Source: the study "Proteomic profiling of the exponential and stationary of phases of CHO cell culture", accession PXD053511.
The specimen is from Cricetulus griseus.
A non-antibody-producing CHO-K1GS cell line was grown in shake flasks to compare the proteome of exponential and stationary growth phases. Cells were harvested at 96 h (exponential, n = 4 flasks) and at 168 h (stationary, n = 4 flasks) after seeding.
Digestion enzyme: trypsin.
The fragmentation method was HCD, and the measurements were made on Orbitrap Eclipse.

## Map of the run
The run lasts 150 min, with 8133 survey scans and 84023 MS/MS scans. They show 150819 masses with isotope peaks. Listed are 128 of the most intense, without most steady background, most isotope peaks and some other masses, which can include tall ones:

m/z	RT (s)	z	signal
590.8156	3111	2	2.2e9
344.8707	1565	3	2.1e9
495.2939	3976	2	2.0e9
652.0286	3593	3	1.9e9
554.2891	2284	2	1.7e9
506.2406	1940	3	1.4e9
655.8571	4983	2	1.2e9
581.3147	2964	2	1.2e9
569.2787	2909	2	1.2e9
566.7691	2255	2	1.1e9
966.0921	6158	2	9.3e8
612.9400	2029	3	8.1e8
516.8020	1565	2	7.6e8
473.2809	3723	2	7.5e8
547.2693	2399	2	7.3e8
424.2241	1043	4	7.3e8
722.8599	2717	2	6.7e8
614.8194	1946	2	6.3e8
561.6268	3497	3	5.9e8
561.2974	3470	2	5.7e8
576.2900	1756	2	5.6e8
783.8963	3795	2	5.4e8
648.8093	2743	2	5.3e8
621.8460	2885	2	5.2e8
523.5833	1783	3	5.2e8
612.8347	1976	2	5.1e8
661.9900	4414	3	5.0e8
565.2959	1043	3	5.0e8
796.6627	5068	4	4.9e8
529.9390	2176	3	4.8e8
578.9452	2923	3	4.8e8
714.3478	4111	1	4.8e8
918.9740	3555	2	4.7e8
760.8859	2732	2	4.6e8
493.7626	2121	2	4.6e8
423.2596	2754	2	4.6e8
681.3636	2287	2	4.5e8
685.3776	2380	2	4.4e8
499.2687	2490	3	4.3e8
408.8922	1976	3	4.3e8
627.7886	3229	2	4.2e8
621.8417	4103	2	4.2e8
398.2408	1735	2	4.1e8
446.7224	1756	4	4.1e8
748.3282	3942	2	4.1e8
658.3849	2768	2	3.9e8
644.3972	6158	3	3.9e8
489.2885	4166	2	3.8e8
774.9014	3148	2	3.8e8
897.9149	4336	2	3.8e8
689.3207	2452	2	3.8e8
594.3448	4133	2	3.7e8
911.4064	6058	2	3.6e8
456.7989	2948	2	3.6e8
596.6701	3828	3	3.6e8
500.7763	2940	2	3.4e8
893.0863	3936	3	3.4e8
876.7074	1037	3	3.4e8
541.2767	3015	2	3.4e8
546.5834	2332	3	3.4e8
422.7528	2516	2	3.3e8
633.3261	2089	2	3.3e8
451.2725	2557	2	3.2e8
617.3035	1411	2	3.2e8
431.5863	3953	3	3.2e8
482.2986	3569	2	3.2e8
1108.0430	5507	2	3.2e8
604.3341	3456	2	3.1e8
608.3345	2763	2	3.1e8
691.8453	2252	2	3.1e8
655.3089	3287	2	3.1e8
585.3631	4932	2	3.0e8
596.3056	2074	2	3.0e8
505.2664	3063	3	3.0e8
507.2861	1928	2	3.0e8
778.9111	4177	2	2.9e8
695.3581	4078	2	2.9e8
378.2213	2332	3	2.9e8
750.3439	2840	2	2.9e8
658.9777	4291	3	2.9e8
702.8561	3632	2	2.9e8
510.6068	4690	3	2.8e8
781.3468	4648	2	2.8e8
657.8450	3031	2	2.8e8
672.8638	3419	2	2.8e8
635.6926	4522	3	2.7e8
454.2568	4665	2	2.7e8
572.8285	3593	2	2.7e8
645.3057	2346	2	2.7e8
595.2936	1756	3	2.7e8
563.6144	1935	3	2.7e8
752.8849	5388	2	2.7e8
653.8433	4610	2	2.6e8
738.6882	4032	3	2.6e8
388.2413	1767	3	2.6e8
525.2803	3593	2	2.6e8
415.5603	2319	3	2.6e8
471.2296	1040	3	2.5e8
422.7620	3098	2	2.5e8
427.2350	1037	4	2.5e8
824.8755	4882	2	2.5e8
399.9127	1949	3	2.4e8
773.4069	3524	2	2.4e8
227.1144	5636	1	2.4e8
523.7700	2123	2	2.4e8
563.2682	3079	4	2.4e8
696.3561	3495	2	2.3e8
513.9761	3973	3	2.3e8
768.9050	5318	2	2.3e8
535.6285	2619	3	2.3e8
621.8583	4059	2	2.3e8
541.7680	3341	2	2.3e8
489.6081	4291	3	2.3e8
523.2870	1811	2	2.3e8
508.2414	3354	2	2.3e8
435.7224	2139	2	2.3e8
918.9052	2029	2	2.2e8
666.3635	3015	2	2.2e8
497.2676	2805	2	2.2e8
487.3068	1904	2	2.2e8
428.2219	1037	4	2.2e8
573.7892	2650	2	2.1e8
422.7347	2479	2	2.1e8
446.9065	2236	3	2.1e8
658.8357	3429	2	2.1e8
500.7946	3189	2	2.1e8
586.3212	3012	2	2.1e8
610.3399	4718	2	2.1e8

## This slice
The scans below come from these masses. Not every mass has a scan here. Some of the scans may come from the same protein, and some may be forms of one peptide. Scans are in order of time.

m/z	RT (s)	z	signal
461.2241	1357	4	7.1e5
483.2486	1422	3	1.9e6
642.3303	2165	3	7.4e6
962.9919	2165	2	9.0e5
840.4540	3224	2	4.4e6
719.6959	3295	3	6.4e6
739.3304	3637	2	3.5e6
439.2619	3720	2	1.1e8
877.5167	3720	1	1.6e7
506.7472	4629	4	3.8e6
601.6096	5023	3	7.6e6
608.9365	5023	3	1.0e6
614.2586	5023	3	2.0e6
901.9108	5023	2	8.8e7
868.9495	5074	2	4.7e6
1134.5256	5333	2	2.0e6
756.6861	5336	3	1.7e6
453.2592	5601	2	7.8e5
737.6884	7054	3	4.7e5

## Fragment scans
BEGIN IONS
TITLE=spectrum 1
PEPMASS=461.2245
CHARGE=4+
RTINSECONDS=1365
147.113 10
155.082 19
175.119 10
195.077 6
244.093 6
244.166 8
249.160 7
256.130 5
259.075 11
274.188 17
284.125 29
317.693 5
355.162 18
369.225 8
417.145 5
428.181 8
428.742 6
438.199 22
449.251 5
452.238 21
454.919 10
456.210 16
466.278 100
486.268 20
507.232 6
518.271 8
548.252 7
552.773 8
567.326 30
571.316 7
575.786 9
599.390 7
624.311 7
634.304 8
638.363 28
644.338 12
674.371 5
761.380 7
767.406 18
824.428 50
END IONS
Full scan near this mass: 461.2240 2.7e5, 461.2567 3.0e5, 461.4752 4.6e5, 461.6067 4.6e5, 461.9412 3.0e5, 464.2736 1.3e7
Interpretation: LEATHTEHQSEMTSLK
Match confidence: low, 55%
Lower-ranked matches: none of these (low, 45%)
Fragment matches:
* 147.113 = y1

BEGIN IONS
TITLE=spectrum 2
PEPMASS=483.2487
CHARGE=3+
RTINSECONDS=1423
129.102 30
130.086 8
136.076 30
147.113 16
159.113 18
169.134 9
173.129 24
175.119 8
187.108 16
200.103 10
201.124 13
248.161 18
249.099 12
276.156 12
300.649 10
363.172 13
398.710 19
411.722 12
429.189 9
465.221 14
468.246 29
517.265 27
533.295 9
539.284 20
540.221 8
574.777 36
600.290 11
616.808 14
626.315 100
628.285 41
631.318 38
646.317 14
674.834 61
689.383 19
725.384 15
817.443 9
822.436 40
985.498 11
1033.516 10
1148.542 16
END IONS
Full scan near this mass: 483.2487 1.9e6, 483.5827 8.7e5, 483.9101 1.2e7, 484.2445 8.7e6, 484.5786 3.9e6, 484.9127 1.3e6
Interpretation: VSLDSEQGVKEEK
Match confidence: very high, 99%
Fragment matches:
* 147.113 = y1
* 276.156 = y2
* 533.295 = y4
* 689.383 = y6
* 817.443 = y7
* 1033.516 = y9
* 517.265 = y9^2
* 1148.542 = y10
* 574.777 = y10^2
* 631.318 = y11^2
* 674.834 = y12^2
* 187.108 = b2
* 129.102 = y1-H2O
* 130.086 = y1-NH3
* 159.113 = a2
Probable co-eluting peptide: AQQHYPVSAGYTK/3 at m/z 483.91, with b2 200.103, y2 248.161, b4 465.221, y4 468.246, y5 539.284, y6 626.315, b5 628.285, y7 725.384, y8 822.436, y9 985.498

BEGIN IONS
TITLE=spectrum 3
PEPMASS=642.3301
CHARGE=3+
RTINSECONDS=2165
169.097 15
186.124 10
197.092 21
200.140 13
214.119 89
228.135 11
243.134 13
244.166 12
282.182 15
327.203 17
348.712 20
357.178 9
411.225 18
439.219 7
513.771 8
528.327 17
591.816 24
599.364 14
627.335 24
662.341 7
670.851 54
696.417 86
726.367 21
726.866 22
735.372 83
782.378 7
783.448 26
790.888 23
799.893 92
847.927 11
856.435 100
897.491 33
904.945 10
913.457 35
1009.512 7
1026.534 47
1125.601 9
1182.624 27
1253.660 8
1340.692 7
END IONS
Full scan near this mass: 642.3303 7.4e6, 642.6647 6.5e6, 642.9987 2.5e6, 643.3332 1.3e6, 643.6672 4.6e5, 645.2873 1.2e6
Interpretation: VNLEESAGVENSPAGARPK
Match confidence: very high, 99%
Fragment matches:
* 244.166 = y2
* 528.327 = y5
* 599.364 = y6
* 696.417 = y7
* 348.712 = y7^2
* 783.448 = y8
* 897.491 = y9
* 1026.534 = y10
* 513.771 = y10^2
* 1125.601 = y11
* 1182.624 = y12
* 591.816 = y12^2
* 1253.660 = y13
* 627.335 = y13^2
* 1340.692 = y14
* 670.851 = y14^2
* 735.372 = y15^2
* 799.893 = y16^2
* 856.435 = y17^2
* 913.457 = y18^2
* 214.119 = b2
* 327.203 = b3
* 1009.512 = y10-NH3
* 662.341 = y14-NH3^2
* 726.367 = y15-H2O^2
* 726.866 = y15-NH3^2
* 790.888 = y16-H2O^2
* 847.927 = y17-NH3^2
* 904.945 = y18-NH3^2
* 197.092 = b2-NH3
* 439.219 = b4-NH3
* 186.124 = a2
* 169.097 = internal PA
* 200.140 = internal NL-CO
* 228.135 = internal NL
* 243.134 = internal LE
* 357.178 = internal NLE

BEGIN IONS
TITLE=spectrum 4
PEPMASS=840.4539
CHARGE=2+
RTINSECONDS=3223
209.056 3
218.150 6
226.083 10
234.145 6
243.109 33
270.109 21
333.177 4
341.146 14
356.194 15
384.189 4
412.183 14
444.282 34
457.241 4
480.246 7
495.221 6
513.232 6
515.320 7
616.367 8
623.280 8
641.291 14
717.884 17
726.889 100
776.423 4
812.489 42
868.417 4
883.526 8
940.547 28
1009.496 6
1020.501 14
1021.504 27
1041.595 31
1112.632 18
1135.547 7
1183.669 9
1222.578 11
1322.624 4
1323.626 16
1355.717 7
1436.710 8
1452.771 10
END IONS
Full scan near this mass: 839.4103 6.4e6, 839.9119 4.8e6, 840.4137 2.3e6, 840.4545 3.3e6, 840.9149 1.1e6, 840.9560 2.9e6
Interpretation: AGVPGDAATGAPVTAPLSK
Match confidence: very high, 99%
Fragment matches:
* 234.145 = y2
* 444.282 = y4
* 515.320 = y5
* 616.367 = y6
* 812.489 = y8
* 883.526 = y9
* 940.547 = y10
* 1041.595 = y11
* 1112.632 = y12
* 1183.669 = y13
* 1355.717 = y15
* 1452.771 = y16
* 726.889 = y16^2
* 776.423 = y17^2
* 868.417 = b11
* 717.884 = y16-H2O^2
* 270.109 = internal PGD
* 341.146 = internal PGDA
* 412.183 = internal PGDAA
* 513.232 = internal PGDAAT

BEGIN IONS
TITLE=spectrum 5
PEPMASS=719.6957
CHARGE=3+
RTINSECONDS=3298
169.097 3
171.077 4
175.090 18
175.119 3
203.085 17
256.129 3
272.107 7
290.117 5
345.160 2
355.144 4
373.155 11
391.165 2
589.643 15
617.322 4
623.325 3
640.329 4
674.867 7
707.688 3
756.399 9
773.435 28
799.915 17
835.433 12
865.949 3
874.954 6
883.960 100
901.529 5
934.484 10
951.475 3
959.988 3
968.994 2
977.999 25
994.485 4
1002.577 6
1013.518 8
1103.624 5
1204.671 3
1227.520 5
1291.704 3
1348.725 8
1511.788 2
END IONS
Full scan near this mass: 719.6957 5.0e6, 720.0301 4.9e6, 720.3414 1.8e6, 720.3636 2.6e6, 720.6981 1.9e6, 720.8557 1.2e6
Interpretation: MASTPASYGSTTTKPMGLLSR
Match confidence: very high, 99%
Fragment matches:
* 175.119 = y1
* 773.435 = y7
* 901.529 = y8
* 1002.577 = y9
* 1103.624 = y10
* 1204.671 = y11
* 1291.704 = y12
* 1348.725 = y13
* 674.867 = y13^2
* 1511.788 = y14
* 756.399 = y14^2
* 799.915 = y15^2
* 835.433 = y16^2
* 883.960 = y17^2
* 934.484 = y18^2
* 623.325 = y18^3
* 977.999 = y19^2
* 1013.518 = y20^2
* 203.085 = b2
* 290.117 = b3
* 391.165 = b4
* 874.954 = y17-H2O^2
* 968.994 = y19-H2O^2
* 272.107 = b3-H2O
* 373.155 = b4-H2O
* 175.090 = a2
* 169.097 = internal PA
* 256.129 = internal PAS

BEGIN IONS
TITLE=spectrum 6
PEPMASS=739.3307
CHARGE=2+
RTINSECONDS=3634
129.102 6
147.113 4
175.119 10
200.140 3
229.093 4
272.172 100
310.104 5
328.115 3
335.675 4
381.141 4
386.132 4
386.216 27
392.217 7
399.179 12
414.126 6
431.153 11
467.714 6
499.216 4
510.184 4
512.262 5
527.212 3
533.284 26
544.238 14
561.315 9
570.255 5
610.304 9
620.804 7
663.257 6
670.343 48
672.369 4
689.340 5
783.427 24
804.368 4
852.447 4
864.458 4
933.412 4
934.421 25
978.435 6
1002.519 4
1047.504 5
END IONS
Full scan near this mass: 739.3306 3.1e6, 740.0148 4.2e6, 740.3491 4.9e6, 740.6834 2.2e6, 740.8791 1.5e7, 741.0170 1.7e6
Interpretation: DSNNLC[Trioxidation]LHFNPR
Match confidence: high, 90%
Fragment matches:
* 175.119 = y1
* 272.172 = y2
* 386.216 = y3
* 533.284 = y4
* 670.343 = y5
* 783.427 = y6
* 392.217 = y6^2
* 934.421 = y7
* 467.714 = y7^2
* 1047.504 = y8
* 431.153 = b4
* 544.238 = b5
* 414.126 = b4-NH3
* 527.212 = b5-NH3
* 229.093 = internal NN
* 399.179 = internal HFN
* 512.262 = internal LHFN

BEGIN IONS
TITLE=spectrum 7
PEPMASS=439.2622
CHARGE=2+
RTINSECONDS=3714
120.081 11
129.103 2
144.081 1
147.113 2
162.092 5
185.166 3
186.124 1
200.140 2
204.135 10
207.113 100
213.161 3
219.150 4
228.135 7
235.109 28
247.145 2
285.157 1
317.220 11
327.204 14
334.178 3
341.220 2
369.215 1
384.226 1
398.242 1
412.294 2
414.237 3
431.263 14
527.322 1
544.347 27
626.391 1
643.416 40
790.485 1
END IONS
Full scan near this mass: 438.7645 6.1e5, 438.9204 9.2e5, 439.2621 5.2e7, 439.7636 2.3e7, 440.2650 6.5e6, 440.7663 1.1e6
Interpretation: SFVLNLGK
Match confidence: very high, 99%
Fragment matches:
* 147.113 = y1
* 204.135 = y2
* 317.220 = y3
* 431.263 = y4
* 544.347 = y5
* 643.416 = y6
* 790.485 = y7
* 235.109 = b2
* 334.178 = b3
* 129.103 = y1-H2O
* 186.124 = y2-H2O
* 414.237 = y4-NH3
* 527.322 = y5-NH3
* 626.391 = y6-NH3
* 207.113 = a2
* 185.166 = internal VL-CO
* 200.140 = internal LN-CO
* 213.161 = internal VL
* 219.150 = internal FV-CO
* 228.135 = internal LN
* 247.145 = internal FV
* 285.157 = internal NLG
* 327.204 = internal VLN
* 341.220 = internal LNL
* 398.242 = internal LNLG
* 120.081 = immonium F

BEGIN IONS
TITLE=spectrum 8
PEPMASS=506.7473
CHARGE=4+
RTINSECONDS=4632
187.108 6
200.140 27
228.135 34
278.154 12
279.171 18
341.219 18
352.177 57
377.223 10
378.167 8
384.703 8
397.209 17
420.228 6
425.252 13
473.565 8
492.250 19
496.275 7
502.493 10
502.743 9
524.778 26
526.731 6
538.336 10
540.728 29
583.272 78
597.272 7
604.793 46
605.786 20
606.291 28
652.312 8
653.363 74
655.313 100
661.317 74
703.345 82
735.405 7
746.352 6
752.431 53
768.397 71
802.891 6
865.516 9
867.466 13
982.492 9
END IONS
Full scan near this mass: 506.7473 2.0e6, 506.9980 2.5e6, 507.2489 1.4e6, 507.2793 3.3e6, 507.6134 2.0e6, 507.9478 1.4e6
Interpretation: unknown

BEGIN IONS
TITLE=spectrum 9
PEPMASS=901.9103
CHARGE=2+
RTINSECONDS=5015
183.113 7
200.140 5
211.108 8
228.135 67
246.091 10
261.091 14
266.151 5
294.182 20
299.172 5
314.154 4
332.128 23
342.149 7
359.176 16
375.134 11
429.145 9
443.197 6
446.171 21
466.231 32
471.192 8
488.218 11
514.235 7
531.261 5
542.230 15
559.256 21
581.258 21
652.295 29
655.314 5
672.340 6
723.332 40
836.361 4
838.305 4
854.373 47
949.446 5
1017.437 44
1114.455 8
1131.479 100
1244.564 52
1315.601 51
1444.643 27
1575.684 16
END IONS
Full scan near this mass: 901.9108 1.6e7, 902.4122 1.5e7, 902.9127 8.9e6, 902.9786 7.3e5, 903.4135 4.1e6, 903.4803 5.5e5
Interpretation: LNMEAINYMAADGDFK
Match confidence: very high, 99%
Fragment matches:
* 294.182 = y2
* 466.231 = y4
* 581.258 = y5
* 652.295 = y6
* 723.332 = y7
* 854.373 = y8
* 1017.437 = y9
* 1131.479 = y10
* 1244.564 = y11
* 1315.601 = y12
* 1444.643 = y13
* 1575.684 = y14
* 228.135 = b2
* 359.176 = b3
* 488.218 = b4
* 559.256 = b5
* 672.340 = b6
* 949.446 = b8
* 836.361 = y8-H2O
* 1114.455 = y10-NH3
* 211.108 = b2-NH3
* 342.149 = b3-NH3
* 471.192 = b4-NH3
* 542.230 = b5-NH3
* 655.314 = b6-NH3
* 200.140 = a2
* 531.261 = a5
* 246.091 = internal NM
* 261.091 = internal ME
* 299.172 = internal AIN
* 332.128 = internal MEA
* 375.134 = internal NME
* 446.171 = internal NMEA

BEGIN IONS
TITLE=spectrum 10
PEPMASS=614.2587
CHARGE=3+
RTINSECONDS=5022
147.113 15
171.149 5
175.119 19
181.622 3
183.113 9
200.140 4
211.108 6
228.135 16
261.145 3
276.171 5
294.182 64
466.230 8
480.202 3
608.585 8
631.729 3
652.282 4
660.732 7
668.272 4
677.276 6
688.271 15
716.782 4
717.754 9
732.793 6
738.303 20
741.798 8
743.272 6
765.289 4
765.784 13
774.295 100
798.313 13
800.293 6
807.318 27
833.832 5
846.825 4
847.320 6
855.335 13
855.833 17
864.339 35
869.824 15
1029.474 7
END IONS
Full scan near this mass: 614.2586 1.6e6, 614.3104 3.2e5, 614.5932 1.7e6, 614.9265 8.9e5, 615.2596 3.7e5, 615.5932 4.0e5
Interpretation: LNMEAINYMAADGDFK, carrying a calcium ion in place of two protons (+37.947 Da) at an undetermined site
Match confidence: low, 40%
Lower-ranked matches: none of these (low, 60%)
Fragment matches:
* 147.113 = y1
* 294.182 = y2
* 466.230 = y4
* 741.798 = y13^2
* 807.318 = y14^2
* 864.339 = y15^2
* 228.135 = b2
* 276.171 = y2-H2O
* 732.793 = y13-H2O^2
* 798.313 = y14-H2O^2
* 855.335 = y15-H2O^2
* 855.833 = y15-NH3^2
* 211.108 = b2-NH3
* 200.140 = a2
* 608.585 = parent-NH3^3

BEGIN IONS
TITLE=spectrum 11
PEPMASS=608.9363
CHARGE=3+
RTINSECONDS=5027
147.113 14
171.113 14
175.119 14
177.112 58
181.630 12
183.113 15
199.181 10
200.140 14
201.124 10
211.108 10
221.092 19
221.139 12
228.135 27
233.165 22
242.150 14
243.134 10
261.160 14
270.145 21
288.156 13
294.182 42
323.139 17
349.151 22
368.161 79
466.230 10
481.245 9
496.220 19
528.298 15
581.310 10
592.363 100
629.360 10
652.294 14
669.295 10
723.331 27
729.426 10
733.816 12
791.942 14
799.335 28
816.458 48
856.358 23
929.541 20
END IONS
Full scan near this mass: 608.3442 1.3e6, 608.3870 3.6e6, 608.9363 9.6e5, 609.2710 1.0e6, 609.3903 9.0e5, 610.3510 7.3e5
Relative to scan 9, this peptide measures about 21.98 Da heavier. Shared peaks include that scan's b2, y2, y4, y6 and y7.
Interpretation: LNMEAINYMAADGDFK, carrying a sodium ion in place of a proton (+21.982 Da) at an undetermined site
Match confidence: high, 90%
Fragment matches:
* 147.113 = y1
* 294.182 = y2
* 466.230 = y4
* 652.294 = y6
* 723.331 = y7
* 733.816 = y13^2
* 799.335 = y14^2
* 856.358 = y15^2
* 228.135 = b2
* 211.108 = b2-NH3
* 200.140 = a2

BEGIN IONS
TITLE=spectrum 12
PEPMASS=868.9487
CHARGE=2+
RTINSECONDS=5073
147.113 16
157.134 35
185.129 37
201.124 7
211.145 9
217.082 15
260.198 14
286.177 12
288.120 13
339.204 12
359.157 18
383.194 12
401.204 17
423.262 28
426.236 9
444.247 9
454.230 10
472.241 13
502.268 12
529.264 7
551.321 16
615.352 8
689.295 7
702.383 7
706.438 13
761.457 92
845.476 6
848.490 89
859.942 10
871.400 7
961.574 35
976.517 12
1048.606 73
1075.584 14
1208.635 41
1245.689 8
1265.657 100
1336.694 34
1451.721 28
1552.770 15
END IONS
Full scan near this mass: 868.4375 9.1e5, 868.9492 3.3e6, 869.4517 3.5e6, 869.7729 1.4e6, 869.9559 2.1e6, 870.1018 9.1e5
Interpretation: ALTDAGC[Carbamidomethyl]SLSPLQYIK
Match confidence: very high, 99%
Fragment matches:
* 147.113 = y1
* 260.198 = y2
* 423.262 = y3
* 551.321 = y4
* 761.457 = y6
* 848.490 = y7
* 961.574 = y8
* 1048.606 = y9
* 1208.635 = y10
* 1265.657 = y11
* 1336.694 = y12
* 1451.721 = y13
* 1552.770 = y14
* 185.129 = b2
* 286.177 = b3
* 401.204 = b4
* 472.241 = b5
* 529.264 = b6
* 689.295 = b7
* 383.194 = b4-H2O
* 454.230 = b5-H2O
* 871.400 = b9-H2O
* 157.134 = a2
* 444.247 = a5
* 859.942 = parent-H2O^2
* 211.145 = internal PL
* 217.082 = internal TD
* 288.120 = internal TDA
* 339.204 = internal PLQ
* 426.236 = internal SPLQ
* 502.268 = internal PLQY
* 615.352 = internal PLQYI
Probable co-eluting peptide: SLYEGLVMTEVQIQK/2 at m/z 869.46, with b2 201.124, y7 845.476, y8 976.517, y9 1075.584, y11 1245.689

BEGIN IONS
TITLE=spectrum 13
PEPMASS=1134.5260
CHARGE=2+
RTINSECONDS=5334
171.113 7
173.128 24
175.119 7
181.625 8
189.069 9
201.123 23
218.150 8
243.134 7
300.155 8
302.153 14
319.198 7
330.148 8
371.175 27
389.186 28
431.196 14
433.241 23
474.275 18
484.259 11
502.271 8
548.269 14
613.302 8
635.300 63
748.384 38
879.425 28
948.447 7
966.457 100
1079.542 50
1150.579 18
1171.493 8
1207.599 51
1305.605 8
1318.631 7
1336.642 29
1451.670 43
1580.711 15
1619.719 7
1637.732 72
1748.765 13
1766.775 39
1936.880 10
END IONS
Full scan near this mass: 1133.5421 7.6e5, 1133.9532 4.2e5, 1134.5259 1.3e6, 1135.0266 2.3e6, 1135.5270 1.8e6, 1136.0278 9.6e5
Interpretation: SIMGLEGEDEGAISMLSDNTAK
Match confidence: very high, 99%
Fragment matches:
* 218.150 = y2
* 319.198 = y3
* 433.241 = y4
* 548.269 = y5
* 635.300 = y6
* 748.384 = y7
* 879.425 = y8
* 966.457 = y9
* 1079.542 = y10
* 1150.579 = y11
* 1207.599 = y12
* 1336.642 = y13
* 1451.670 = y14
* 1580.711 = y15
* 1637.732 = y16
* 1766.775 = y17
* 1936.880 = y19
* 201.123 = b2
* 389.186 = b4
* 502.271 = b5
* 948.447 = y9-H2O
* 1318.631 = y13-H2O
* 1619.719 = y16-H2O
* 1748.765 = y17-H2O
* 371.175 = b4-H2O
* 484.259 = b5-H2O
* 613.302 = b6-H2O
* 1171.493 = b12-H2O
* 173.128 = a2
* 474.275 = a5
* 171.113 = internal GL
* 189.069 = internal MG
* 243.134 = internal LE
* 300.155 = internal GLE
* 302.153 = internal IMG
* 431.196 = internal MGLE

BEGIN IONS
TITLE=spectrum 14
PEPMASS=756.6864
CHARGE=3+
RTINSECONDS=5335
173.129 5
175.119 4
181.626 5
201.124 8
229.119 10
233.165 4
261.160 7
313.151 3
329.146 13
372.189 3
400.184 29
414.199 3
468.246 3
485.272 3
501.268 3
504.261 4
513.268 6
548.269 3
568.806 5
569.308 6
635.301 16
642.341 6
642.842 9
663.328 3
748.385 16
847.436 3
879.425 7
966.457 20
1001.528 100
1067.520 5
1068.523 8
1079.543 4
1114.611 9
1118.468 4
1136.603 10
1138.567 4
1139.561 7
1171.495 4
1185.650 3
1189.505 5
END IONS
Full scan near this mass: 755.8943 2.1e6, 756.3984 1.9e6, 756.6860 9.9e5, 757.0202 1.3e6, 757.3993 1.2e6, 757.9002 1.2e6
The same neutral mass as scan 13, in a different charge state and at about the same time. The peaks in common include that scan's b2, y5, y6, y7, y8, y9 and y10.
Interpretation: SIMGLEGEDEGAISMLSDNTAK
Match confidence: high, 90%
Fragment matches:
* 548.269 = y5
* 635.301 = y6
* 748.385 = y7
* 879.425 = y8
* 966.457 = y9
* 1079.543 = y10
* 201.124 = b2
* 1118.468 = b11
* 1189.505 = b12
* 1171.495 = b12-H2O
* 173.129 = a2
Probable co-eluting peptide: DVNALPETLSDALR/2 at m/z 757.40, with y1 175.119, b3 329.146, b4 400.184, b5 513.268, y9 1001.528, y10 1114.611, y11 1185.650

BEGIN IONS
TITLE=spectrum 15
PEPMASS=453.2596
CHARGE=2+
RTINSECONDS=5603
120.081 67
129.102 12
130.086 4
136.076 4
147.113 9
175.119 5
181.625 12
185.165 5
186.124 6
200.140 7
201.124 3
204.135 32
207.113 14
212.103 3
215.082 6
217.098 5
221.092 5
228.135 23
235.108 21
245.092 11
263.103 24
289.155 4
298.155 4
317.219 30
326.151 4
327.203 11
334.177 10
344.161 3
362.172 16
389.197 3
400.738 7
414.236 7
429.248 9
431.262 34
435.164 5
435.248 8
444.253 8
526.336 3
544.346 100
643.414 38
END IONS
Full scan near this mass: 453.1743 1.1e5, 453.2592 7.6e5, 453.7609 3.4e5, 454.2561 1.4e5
Against scan 7, the neutral mass is about 27.99 Da heavier. Recurring here: that scan's y1, y2, y3, y4, y5 and y6. Moved by the same mass: scan 7's b2 to 263.103, b3 to 362.172.
Interpretation: S[Formyl]FVLNLGK
Match confidence: low, 50%
Lower-ranked matches: [Formyl]-SFVLNLGK (very low, 35%)
Too few site-determining ions to place the modification firmly.
Fragment matches for the first candidate:
* 147.113 = y1
* 204.135 = y2
* 317.219 = y3
* 431.262 = y4
* 544.346 = y5
* 643.414 = y6
* 263.103 = b2
* 362.172 = b3
* 129.102 = y1-H2O
* 130.086 = y1-NH3
* 186.124 = y2-H2O
* 414.236 = y4-NH3
* 245.092 = b2-H2O
* 344.161 = b3-H2O
* 235.108 = a2
* 334.177 = a3
* 444.253 = parent-H2O^2
* 200.140 = internal LN-CO
* 228.135 = internal LN
* 327.203 = internal VLN
* 120.081 = immonium F

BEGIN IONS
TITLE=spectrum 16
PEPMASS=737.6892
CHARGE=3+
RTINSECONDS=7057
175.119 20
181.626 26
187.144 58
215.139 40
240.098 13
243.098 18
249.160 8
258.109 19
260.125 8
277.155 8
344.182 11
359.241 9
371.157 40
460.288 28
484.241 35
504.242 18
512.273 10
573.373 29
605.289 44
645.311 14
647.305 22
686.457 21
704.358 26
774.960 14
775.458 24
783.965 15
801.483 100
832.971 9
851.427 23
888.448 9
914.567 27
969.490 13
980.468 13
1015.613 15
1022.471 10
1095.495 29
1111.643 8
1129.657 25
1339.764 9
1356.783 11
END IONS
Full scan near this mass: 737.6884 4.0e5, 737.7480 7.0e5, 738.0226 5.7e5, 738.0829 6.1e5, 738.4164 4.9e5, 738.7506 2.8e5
Interpretation: [Acetyl]-AEQLYLENIDEFVTDQNK
Match confidence: very high, 99%
Fragment matches:
* 504.242 = y4
* 605.289 = y5
* 704.358 = y6
* 851.427 = y7
* 980.468 = y8
* 1095.495 = y9
* 243.098 = b2
* 371.157 = b3
* 484.241 = b4
* 647.305 = b5
Probable co-eluting peptide: TLESVDPLGGLNTIDILTAIR/3 at m/z 737.75, with y1 175.119, b2 215.139, b3 344.182, y3 359.241, y4 460.288, y5 573.373, b6 645.311, y6 686.457, y7 801.483, y8 914.567, b10 969.490, y9 1015.613, y10 1129.657, y13 1356.783

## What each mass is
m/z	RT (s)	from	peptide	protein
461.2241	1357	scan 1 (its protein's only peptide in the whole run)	LEATHTEHQSEMTSLK (uncertain)	Clip1, if the peptide is right (rests on one peptide)
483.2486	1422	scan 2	VSLDSEQGVKEEK	DNA polymerase delta subunit 3 (A0A061IHA4)
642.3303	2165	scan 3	VNLEESAGVENSPAGARPK	Sec1 family domain-containing protein 1 (A0A061I230)
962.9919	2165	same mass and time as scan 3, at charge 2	VNLEESAGVENSPAGARPK	Sec1 family domain-containing protein 1 (A0A061I230)
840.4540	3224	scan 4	AGVPGDAATGAPVTAPLSK	Plk1
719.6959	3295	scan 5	MASTPASYGSTTTKPMGLLSR	Sec1 family domain-containing protein 1 (A0A061I230)
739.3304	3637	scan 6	DSNNLC[Trioxidation]LHFNPR	LGALS1
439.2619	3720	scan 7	SFVLNLGK	LGALS1
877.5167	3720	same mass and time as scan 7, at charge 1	SFVLNLGK	LGALS1
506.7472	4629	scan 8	unknown	-
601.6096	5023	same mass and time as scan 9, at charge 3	LNMEAINYMAADGDFK	LGALS1
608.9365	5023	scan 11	LNMEAINYMAADGDFK plus a sodium ion in place of a proton (+21.982 Da), site not determined	LGALS1
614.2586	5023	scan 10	LNMEAINYMAADGDFK and a calcium ion in place of two protons (+37.947 Da), position not fixed by the fragments (only a guess)	LGALS1, if the peptide is right
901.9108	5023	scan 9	LNMEAINYMAADGDFK	LGALS1
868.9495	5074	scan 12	ALTDAGC[Carbamidomethyl]SLSPLQYIK	Sec1 family domain-containing protein 1 (A0A061I230)
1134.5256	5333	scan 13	SIMGLEGEDEGAISMLSDNTAK	Sec1 family domain-containing protein 1 (A0A061I230)
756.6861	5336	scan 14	SIMGLEGEDEGAISMLSDNTAK	Sec1 family domain-containing protein 1 (A0A061I230)
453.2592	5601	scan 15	S[Formyl]FVLNLGK (site uncertain)	LGALS1
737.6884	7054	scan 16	[Acetyl]-AEQLYLENIDEFVTDQNK	DNA polymerase delta subunit 3 (A0A061IHA4)

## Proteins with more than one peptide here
- Scans 2 and 16: 2 peptides of DNA polymerase delta subunit 3 (H671_3g8896, A0A061IHA4). These scans cover residues 2-19 and 247-259 of its 499 residues.
- Scans 3, 5, 12, 13 and 14: 4 peptides of Sec1 family domain-containing protein 1 (H671_5g15095, A0A061I230). These scans cover residues 289-307, 357-378, 476-491 and 499-519 of its 681 residues.
- Scans 6, 7, 9, 11 and 15: 3 peptides of Galectin-1 (LGALS1, P48538). These scans cover residues 30-49 and 113-128 of its 135 residues. Scan 10 may belong here too.